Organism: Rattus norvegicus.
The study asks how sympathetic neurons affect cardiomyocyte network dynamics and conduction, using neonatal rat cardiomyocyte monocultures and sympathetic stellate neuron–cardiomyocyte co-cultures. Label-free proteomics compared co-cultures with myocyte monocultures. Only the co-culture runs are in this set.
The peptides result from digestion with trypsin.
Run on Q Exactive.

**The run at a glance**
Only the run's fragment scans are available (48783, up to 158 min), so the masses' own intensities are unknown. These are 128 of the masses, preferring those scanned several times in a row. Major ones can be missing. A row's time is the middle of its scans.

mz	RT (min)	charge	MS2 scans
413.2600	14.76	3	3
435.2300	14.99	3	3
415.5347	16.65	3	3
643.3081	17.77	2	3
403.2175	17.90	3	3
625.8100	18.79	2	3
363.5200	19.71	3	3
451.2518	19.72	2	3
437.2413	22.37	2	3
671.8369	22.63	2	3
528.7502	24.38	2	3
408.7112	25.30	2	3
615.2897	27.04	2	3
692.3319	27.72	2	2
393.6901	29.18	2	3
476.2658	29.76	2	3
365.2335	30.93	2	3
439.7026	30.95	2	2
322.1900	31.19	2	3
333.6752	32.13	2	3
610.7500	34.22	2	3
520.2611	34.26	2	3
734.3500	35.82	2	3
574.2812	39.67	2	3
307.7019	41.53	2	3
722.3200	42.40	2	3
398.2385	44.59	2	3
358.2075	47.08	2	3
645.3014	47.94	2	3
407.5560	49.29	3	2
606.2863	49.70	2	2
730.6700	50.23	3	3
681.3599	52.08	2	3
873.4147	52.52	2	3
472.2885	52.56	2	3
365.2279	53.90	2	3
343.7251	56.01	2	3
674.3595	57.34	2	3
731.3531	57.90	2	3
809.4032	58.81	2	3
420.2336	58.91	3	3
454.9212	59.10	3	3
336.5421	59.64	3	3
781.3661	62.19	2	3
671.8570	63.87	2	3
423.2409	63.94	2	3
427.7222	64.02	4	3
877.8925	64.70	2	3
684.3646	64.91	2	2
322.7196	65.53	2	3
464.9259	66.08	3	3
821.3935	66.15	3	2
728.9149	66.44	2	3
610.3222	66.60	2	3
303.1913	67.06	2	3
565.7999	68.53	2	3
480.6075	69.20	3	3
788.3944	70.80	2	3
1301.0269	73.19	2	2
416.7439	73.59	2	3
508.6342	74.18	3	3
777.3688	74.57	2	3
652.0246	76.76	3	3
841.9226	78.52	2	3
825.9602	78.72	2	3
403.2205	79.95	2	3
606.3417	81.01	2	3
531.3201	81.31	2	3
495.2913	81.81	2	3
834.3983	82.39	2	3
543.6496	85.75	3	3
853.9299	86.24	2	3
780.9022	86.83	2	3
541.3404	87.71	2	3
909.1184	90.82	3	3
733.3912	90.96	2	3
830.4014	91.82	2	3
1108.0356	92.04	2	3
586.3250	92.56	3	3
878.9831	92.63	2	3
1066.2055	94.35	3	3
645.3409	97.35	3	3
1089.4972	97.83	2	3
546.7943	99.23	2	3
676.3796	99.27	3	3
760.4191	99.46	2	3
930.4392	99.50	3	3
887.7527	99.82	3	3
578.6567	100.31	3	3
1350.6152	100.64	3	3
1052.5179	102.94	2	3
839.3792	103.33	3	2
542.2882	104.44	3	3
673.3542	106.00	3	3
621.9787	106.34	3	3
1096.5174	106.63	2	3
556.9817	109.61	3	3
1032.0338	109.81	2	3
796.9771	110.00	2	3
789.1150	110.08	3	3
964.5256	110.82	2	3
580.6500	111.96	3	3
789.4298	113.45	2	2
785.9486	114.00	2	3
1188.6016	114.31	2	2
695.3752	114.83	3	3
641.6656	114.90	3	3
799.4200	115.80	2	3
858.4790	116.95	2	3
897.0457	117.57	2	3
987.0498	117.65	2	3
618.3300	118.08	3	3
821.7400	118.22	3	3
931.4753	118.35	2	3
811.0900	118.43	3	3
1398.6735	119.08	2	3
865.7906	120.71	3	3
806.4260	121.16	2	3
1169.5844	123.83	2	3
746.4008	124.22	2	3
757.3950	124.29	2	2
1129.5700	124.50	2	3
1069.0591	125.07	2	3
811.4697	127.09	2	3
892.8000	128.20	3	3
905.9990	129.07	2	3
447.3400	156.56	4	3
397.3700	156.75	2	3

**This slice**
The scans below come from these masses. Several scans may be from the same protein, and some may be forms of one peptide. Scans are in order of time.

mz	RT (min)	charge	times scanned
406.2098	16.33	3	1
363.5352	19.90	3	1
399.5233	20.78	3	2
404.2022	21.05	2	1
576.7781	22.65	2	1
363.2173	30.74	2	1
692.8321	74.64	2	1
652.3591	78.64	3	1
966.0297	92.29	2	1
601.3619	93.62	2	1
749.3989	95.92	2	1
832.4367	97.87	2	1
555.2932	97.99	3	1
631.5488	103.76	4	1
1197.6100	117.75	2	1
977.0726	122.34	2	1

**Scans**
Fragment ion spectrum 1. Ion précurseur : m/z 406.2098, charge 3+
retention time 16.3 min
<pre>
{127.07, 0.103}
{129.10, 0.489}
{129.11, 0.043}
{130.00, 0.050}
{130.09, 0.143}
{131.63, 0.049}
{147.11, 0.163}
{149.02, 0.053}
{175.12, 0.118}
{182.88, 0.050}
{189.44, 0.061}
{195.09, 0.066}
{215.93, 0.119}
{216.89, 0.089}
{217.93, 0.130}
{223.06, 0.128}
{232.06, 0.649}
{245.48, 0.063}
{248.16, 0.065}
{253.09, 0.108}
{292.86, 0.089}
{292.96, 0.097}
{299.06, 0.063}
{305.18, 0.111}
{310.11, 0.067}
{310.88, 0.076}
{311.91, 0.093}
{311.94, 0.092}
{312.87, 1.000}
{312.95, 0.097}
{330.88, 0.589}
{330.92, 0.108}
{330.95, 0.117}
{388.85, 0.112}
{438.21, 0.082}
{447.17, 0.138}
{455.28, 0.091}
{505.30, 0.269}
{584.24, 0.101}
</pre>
Ranking:
- KGHDHHSLGTK, probability 0.90
From: SAM and SH3 domain containing 1 (Sash1, A0A8I6GLI1)
Fragment ions: y1-H2O 129.10, y1-NH3 130.09, y1 147.11, y2 248.16, y3 305.18, b4 438.21, y5 505.30

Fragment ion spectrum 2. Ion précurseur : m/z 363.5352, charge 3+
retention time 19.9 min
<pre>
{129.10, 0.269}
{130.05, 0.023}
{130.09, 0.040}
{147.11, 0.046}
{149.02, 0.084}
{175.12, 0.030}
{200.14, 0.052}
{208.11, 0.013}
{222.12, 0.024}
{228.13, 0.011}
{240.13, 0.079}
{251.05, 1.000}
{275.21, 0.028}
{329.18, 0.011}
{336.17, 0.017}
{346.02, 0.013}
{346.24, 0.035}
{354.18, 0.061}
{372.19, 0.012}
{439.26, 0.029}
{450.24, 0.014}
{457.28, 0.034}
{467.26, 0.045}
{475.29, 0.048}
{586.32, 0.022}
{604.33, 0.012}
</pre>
Ranking:
- EKNLEEAKK, probability 0.99
From: Asparagine--tRNA ligase, cytoplasmic (Nars1, F1LPV0)
Fragment ions: y1-H2O 129.10, y1-NH3 130.09, y1 147.11, b2-H2O 240.13, y2 275.21, internal EAK 329.18, y3 346.24, b3-H2O 354.18, b3 372.19, y4-H2O 457.28, b4-H2O 467.26, y4 475.29, y5-H2O 586.32, y5 604.33

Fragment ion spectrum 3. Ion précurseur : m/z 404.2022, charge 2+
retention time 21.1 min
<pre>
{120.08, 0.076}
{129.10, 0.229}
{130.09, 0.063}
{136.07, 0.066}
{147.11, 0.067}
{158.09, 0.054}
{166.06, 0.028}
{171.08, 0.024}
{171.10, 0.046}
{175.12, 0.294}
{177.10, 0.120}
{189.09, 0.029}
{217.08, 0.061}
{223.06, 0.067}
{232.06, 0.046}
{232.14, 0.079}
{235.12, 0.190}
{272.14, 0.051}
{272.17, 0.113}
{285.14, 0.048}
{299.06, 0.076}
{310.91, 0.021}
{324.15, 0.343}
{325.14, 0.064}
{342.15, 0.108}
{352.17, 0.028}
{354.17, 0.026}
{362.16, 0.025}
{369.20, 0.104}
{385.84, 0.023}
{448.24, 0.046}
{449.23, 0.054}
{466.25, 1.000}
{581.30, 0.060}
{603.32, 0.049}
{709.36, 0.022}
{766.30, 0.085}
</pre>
Ranking:
- GFHPHGR, probability 0.99
From: STAM-binding protein (Stambp, Q8R424)
Fragment ions: imm. F 120.08, y1-NH3 158.09, y1 175.12, a2 177.10, y2 232.14, internal HP 235.12, b3-H2O 324.15, b3 342.15, y3-NH3 352.17, y3 369.20, y4-H2O 448.24, y4 466.25, y5 603.32

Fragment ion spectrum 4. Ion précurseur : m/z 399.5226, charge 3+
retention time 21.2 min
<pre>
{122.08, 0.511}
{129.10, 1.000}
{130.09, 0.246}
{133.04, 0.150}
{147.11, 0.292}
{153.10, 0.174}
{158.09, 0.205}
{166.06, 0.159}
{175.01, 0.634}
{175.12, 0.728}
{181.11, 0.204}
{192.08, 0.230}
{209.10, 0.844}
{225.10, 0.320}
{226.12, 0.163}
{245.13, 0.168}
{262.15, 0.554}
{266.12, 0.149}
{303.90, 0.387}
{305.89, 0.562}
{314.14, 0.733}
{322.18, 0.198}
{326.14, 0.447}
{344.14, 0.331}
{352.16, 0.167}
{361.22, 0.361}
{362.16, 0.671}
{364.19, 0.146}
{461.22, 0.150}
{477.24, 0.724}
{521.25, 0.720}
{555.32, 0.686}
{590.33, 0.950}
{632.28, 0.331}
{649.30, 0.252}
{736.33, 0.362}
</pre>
Ranking:
- HSHVSQC(+57.02)VSR, probability 0.99
From: Protein RRP5 homolog (Pdcd11, D3ZNI3)
Fragment ions: imm. C(cam) 133.04, y1-NH3 158.09, y1 175.12, y3²⁺ 181.11, b2 225.10, y2-NH3 245.13, y2 262.15, b3-H2O 344.14, y3 361.22, b3 362.16, b4 461.22, y4 521.25, y5-NH3 632.28, y5 649.30, y6 736.33

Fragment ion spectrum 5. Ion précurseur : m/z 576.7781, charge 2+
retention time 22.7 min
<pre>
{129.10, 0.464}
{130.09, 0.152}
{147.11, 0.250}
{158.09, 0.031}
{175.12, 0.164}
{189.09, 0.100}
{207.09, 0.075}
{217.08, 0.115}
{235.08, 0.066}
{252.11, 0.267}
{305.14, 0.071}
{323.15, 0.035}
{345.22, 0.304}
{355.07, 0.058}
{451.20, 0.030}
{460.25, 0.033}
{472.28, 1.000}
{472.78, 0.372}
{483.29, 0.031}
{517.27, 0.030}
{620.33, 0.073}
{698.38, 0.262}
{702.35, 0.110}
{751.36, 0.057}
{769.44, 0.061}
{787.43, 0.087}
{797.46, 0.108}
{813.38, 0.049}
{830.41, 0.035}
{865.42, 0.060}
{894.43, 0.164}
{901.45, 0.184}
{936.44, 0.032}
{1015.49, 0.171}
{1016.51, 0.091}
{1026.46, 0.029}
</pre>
Ranking:
- HNAQGQGN(+0.98)GLR, probability 0.99
From: Protein phosphatase 1A (Ppm1a, P20650)
Fragment ions: y1-NH3 158.09, y1 175.12, b2-NH3 235.08, b2 252.11, b3-H2O 305.14, b3 323.15, y3 345.22, b4 451.20, y4 460.25, y5 517.27, y7 702.35, y8-NH3 813.38, y8 830.41, y9 901.45, y10 1015.49

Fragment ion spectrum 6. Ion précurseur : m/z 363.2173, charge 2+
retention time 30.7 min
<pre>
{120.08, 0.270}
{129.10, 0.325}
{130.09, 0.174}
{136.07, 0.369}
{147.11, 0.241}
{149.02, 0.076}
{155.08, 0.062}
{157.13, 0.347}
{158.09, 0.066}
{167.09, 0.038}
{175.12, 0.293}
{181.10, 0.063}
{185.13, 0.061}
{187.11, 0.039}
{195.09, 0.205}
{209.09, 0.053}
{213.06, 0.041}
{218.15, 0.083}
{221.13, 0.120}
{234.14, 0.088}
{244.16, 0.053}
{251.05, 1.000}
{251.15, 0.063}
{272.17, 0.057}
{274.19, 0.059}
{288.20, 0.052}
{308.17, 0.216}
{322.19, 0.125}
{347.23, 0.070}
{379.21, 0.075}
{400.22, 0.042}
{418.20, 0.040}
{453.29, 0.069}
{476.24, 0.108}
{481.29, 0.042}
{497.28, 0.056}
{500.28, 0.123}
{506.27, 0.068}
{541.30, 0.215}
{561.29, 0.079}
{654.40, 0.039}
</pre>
Ranking:
- ALGHLSK, probability 0.99
From: Elongator complex protein 1 (Elp1, Q8VHU4)
Fragment ions: y1-H2O 129.10, y1-NH3 130.09, y1 147.11, a2 157.13, b2 185.13, y2 234.14, y3 347.23, b4 379.21, y5 541.30, y6 654.40

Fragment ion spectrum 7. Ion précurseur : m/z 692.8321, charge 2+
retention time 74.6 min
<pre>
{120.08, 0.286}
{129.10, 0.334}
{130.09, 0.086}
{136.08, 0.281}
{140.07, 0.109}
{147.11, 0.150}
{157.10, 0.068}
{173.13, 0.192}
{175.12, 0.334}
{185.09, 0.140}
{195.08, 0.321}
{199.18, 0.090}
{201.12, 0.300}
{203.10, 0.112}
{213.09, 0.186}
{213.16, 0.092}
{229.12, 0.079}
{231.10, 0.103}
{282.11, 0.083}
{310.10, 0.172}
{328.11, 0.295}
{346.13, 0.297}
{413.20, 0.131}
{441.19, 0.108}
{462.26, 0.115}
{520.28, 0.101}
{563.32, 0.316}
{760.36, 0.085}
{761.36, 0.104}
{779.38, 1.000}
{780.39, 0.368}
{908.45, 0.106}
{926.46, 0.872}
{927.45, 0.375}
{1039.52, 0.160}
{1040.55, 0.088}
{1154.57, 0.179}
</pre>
Ranking:
- ETDLFSETSSIR, probability 0.99
From: Elongator complex protein 1 (Elp1, Q8VHU4)
Fragment ions: imm. F 120.08, internal SI-CO 173.13, y1 175.12, internal SI 201.12, a2 203.10, b2-H2O 213.09, internal DL 229.12, b2 231.10, b3-H2O 328.11, b3 346.13, b4-H2O 441.19, y4 462.26, y9²⁺ 520.28, y5 563.32, y7-H2O 761.36, y7 779.38, y8-H2O 908.45, y8 926.46, y9 1039.52, y10 1154.57

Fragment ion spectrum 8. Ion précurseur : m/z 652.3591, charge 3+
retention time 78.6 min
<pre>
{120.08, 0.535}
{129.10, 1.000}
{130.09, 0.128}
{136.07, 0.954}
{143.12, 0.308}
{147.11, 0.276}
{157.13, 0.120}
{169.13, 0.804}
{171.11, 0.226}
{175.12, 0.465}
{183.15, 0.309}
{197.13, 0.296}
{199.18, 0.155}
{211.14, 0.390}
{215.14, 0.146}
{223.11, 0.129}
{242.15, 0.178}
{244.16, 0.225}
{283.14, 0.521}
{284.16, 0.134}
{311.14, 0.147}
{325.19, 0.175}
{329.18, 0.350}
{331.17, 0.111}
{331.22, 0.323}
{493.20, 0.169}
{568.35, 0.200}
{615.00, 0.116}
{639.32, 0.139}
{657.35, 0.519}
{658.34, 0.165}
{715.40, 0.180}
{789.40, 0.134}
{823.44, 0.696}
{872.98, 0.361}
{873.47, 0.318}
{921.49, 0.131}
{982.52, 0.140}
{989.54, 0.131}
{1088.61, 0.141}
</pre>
Ranking:
- LPVSEGIFLVKDPNDRR, probability 0.90
From: Alpha-mannosidase (Man2b1, F7FG85)
Fragment ions: imm. F 120.08, y1 175.12, a2 183.15, b2 211.14, y5²⁺ 329.18, y2 331.22, y5-H2O 639.32, y5 657.35, y12²⁺ 715.40, y14²⁺ 823.44, y15²⁺ 872.98, y16²⁺ 921.49, y8-NH3 982.52

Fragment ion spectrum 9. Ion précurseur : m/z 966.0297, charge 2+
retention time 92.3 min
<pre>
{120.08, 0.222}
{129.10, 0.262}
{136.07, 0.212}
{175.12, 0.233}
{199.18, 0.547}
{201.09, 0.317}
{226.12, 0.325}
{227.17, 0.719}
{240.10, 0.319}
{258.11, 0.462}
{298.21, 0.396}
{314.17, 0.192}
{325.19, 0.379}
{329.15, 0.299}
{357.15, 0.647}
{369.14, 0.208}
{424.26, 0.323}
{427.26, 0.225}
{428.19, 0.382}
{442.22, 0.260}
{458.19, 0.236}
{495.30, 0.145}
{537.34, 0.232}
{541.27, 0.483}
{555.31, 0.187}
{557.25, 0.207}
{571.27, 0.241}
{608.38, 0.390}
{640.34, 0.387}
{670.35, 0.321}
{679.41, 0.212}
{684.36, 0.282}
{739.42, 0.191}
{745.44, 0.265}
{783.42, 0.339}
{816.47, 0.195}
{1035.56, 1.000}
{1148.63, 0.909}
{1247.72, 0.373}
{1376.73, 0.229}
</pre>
Ranking:
- LLAEQEVLAPQVVLAHGGS, probability 0.99
From: Alpha-mannosidase (Man2b1, F7FG85)
Fragment ions: a2 199.18, internal AE 201.09, internal PQ 226.12, b2 227.17, internal EQ-H2O 240.10, internal EQ 258.11, b3 298.21, internal LAE 314.17, y4 357.15, internal PQVV 424.26, b4 427.26, y5 428.19, internal AEQE 458.19, internal PQVVL 537.34, y6 541.27, b5 555.31, y7 640.34, b6 684.36, y8 739.42, b7 783.42, y11 1035.56, y12 1148.63, y13 1247.72, y14 1376.73

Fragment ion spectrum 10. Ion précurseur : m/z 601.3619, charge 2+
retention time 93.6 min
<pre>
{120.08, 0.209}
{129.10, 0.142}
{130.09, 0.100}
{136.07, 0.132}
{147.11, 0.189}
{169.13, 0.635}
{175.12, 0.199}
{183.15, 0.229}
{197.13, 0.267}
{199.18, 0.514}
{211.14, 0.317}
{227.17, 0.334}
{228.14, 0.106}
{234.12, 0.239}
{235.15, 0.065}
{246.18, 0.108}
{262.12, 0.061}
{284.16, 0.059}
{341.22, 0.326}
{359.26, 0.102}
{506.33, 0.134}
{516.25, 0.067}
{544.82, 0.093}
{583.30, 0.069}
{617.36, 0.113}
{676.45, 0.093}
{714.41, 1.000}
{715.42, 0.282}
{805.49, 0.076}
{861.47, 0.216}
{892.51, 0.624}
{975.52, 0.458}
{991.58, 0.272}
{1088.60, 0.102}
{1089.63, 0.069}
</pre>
Ranking:
- LPVSEGIFLVK, probability 0.99
From: Alpha-mannosidase (Man2b1, F7FG85)
Fragment ions: imm. F 120.08, y1-H2O 129.10, y1-NH3 130.09, y1 147.11, a2 183.15, b2 211.14, y2 246.18, internal PVS 284.16, y3 359.26, y4 506.33, y10²⁺ 544.82, b6 583.30, y6 676.45, y7 805.49, y8 892.51, y9 991.58

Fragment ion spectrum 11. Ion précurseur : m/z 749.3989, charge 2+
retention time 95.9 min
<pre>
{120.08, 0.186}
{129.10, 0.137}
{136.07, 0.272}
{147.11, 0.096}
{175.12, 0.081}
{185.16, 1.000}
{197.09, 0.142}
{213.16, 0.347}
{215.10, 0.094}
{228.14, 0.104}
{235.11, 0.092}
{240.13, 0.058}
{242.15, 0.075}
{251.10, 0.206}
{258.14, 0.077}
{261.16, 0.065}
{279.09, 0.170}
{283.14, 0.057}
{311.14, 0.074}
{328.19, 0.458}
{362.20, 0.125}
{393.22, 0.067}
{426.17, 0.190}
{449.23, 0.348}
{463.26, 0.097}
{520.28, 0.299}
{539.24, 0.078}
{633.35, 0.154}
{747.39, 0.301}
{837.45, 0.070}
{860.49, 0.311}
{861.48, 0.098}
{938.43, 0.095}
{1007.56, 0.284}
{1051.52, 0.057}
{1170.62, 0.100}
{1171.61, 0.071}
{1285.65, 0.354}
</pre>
Ranking:
- LVDYFLNLASSQK, probability 0.99
From: Alpha-mannosidase (Man2b1, F7FG85)
Fragment ions: imm. F 120.08, y1-H2O 129.10, imm. Y 136.07, y1 147.11, a2 185.16, b2 213.16, internal VD 215.10, internal LN 228.14, internal DY-CO 251.10, y2-NH3 258.14, internal FL 261.16, internal DY 279.09, internal YF 311.14, b3 328.19, y3 362.20, internal DYF 426.17, y4 449.23, y5 520.28, y6 633.35, y7 747.39, y8 860.49, y9 1007.56, y10 1170.62, y11 1285.65

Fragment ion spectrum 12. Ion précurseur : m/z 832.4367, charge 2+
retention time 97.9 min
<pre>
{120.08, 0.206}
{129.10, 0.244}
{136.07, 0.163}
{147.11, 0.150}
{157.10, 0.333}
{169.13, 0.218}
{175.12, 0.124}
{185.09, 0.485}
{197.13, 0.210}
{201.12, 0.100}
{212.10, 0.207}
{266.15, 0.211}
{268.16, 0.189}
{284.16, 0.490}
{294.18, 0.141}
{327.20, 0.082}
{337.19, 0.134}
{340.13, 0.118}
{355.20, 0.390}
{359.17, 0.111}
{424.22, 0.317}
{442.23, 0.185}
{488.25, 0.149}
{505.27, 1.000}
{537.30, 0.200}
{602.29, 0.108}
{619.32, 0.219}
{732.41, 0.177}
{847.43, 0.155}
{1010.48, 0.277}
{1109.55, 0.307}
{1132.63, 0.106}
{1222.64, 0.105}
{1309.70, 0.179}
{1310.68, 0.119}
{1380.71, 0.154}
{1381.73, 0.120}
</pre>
Ranking:
- SPVASIVYDLNPNFK, probability 0.99
From: Asparagine--tRNA ligase, cytoplasmic (Nars1, F1LPV0)
Fragment ions: imm. F 120.08, y1-H2O 129.10, imm. Y 136.07, y1 147.11, a2 157.10, internal PV-CO 169.13, b2 185.09, internal PV 197.13, internal SI 201.12, internal NP 212.10, b3-H2O 266.15, internal PVA 268.16, b3 284.16, y2 294.18, a4 327.20, b4-H2O 337.19, b4 355.20, internal PNF 359.17, y7²⁺ 424.22, b5 442.23, y4-NH3 488.25, y4 505.27, b6-H2O 537.30, y5-NH3 602.29, y5 619.32, y6 732.41, y7 847.43, y8 1010.48, y9 1109.55, y10 1222.64, y11 1309.70, y12 1380.71

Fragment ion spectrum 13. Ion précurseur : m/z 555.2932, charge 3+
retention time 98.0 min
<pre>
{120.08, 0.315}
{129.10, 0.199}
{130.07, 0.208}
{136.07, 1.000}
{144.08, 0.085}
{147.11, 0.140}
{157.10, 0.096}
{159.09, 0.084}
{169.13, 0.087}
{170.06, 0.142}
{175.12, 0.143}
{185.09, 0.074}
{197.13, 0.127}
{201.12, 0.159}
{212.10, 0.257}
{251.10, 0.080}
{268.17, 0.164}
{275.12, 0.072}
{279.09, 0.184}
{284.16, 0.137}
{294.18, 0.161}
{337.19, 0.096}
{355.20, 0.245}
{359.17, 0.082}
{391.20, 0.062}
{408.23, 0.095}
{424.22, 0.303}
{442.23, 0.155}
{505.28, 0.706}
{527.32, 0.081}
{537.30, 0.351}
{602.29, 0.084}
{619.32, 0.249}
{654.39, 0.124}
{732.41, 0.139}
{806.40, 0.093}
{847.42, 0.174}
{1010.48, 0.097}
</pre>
The same neutral mass as scan 12, at another charge and at about the same time. Shared peaks include that scan's y1, y2, y4, y5, y6, y7, y7²⁺ and y8.
Ranking:
- SPVASIVYDLNPNFK, probability 0.99
From: Asparagine--tRNA ligase, cytoplasmic (Nars1, F1LPV0)
Fragment ions: imm. F 120.08, y1-H2O 129.10, imm. Y 136.07, y1 147.11, a2 157.10, internal PV-CO 169.13, b2 185.09, internal PV 197.13, internal SI 201.12, internal NP 212.10, internal PVA 268.17, b3 284.16, y2 294.18, b4-H2O 337.19, b4 355.20, internal PNF 359.17, y3-NH3 391.20, y3 408.23, y7²⁺ 424.22, b5 442.23, y4 505.28, b6-H2O 537.30, y5-NH3 602.29, y5 619.32, b7 654.39, y6 732.41, y7 847.42, y8 1010.48

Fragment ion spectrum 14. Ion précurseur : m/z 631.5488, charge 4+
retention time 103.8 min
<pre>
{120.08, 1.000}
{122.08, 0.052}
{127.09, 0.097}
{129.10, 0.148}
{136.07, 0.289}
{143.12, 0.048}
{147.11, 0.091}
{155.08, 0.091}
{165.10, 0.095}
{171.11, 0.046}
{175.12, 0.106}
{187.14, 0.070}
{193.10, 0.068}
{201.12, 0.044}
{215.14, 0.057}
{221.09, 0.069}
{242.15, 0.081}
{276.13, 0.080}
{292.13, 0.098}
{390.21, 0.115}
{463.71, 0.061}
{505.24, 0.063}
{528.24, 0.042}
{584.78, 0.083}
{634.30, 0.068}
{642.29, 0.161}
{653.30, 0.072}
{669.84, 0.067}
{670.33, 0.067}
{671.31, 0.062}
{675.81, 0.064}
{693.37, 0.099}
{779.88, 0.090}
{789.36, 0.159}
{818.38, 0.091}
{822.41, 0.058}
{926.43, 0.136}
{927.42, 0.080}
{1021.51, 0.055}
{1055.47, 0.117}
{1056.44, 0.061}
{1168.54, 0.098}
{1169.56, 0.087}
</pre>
Ranking:
- FQGPPGSFFGYAVLEHFHDNTR, probability 0.99
From: Integrin subunit alpha 9 (Itga9, D3ZN51)
Fragment ions: imm. F 120.08, internal GP-CO 127.09, imm. Y 136.07, internal AV-CO 143.12, internal GP 155.08, internal AV 171.11, y1 175.12, internal GY-CO 193.10, internal GY 221.09, b2 276.13, internal GSF 292.13, y3 390.21, y7²⁺ 463.71, y4 505.24, y8²⁺ 528.24, y9²⁺ 584.78, y10²⁺ 634.30, y5 642.29, b7-H2O 653.30, y11²⁺ 669.84, b7 671.31, y13²⁺ 779.88, y6 789.36, b8 818.38, y7 926.43, y8 1055.47, y9 1168.54

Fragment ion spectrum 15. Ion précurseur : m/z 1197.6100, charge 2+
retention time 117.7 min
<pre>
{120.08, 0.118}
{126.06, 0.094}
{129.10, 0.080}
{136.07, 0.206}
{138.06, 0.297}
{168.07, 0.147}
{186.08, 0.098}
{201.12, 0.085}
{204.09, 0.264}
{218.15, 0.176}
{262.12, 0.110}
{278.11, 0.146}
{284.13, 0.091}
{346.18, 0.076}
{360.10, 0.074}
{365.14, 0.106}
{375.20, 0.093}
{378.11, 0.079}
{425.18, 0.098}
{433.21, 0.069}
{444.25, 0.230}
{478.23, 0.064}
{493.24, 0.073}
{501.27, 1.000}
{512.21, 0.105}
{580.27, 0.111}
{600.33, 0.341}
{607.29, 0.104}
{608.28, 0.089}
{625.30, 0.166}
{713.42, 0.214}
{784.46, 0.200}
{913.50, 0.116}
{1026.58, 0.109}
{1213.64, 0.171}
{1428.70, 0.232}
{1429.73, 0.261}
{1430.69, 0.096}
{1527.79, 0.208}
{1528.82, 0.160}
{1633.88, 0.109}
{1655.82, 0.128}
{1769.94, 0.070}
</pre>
Ranking:
- LSYNFLQVC(+57.02)NQLEALVGPEAK with an M+1 precursor, probability 0.99
From: Alpha-mannosidase (Man2b1, F7FG85)
Fragment ions: imm. F 120.08, y1-H2O 129.10, imm. Y 136.07, b2 201.12, y2 218.15, internal NF 262.12, internal YN 278.11, internal GPE 284.13, b3-H2O 346.18, internal SYN 365.14, internal NFL 375.20, internal YNF 425.18, y4 444.25, b4 478.23, y5 501.27, y6 600.33, b5-H2O 607.29, b5-NH3 608.28, b5 625.30, y7 713.42, y8 784.46, y9 913.50, y10 1026.58, y13 1428.70, y14 1527.79, y15 1655.82

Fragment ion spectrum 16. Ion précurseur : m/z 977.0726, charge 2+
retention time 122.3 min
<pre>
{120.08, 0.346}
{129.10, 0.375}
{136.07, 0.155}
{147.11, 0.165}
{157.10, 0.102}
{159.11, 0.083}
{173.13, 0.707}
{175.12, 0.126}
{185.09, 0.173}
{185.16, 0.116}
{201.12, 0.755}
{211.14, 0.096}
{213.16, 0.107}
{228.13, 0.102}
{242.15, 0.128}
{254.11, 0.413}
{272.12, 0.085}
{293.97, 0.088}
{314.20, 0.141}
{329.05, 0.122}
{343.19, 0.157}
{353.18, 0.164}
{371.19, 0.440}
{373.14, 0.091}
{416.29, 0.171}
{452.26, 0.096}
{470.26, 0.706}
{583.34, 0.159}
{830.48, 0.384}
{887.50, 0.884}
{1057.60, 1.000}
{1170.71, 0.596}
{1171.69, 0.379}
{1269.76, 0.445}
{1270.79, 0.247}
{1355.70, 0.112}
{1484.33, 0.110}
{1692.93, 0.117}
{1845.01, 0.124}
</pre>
Ranking:
- SILPSSVVIGLGPSVMGLVK, probability 0.90
From: Protein RRP5 homolog (Pdcd11, D3ZNI3)
Fragment ions: y1-H2O 129.10, y1 147.11, internal PS-CO 157.10, a2 173.13, internal PS 185.09, internal VI-CO 185.16, b2 201.12, internal LP 211.14, internal VI 213.16, internal GLG 228.13, b3 314.20, internal PSSV 371.19, y4 416.29, internal PSSVV 470.26, internal PSSVVI 583.34, y8 830.48, y9 887.50, y11 1057.60, y13 1269.76

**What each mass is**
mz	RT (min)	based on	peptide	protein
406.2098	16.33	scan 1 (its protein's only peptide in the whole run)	KGHDHHSLGTK	Sash1 (rests on one peptide)
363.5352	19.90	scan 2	EKNLEEAKK	Nars1
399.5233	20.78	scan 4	HSHVSQC(+57.02)VSR	Pdcd11
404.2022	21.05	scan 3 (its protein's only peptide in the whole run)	GFHPHGR	Stambp (rests on one peptide)
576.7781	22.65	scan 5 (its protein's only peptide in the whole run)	HNAQGQGN(+0.98)GLR	Ppm1a (rests on one peptide)
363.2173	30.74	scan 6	ALGHLSK	Elp1
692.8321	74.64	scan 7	ETDLFSETSSIR	Elp1
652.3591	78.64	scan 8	LPVSEGIFLVKDPNDRR	Man2b1
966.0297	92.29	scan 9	LLAEQEVLAPQVVLAHGGS	Man2b1
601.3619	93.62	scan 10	LPVSEGIFLVK	Man2b1
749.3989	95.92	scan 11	LVDYFLNLASSQK	Man2b1
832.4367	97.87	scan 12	SPVASIVYDLNPNFK	Nars1
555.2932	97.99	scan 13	SPVASIVYDLNPNFK	Nars1
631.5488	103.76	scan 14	FQGPPGSFFGYAVLEHFHDNTR	Itga9
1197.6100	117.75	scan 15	LSYNFLQVC(+57.02)NQLEALVGPEAK with an M+1 precursor	Man2b1
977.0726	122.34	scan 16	SILPSSVVIGLGPSVMGLVK	Pdcd11

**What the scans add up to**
- Scans 2, 12 and 13: 2 peptides of Asparagine--tRNA ligase, cytoplasmic (Nars1, F1LPV0). These scans cover residues 103-111 and 379-393 of its 559 residues.
- Scans 4 and 16: 2 peptides of Protein RRP5 homolog (Pdcd11, D3ZNI3). These scans cover residues 1339-1368 of its 1877 residues.
- Scans 6 and 7: 2 peptides of Elongator complex protein 1 (Elp1, Q8VHU4). These scans cover residues 945-951 and 1161-1172 of its 1331 residues.
- Scans 8, 9, 10, 11 and 15: 5 peptides of Alpha-mannosidase (Man2b1, F7FG85). These scans cover residues 303-315, 415-435, 539-555 and 869-887 of its 1020 residues.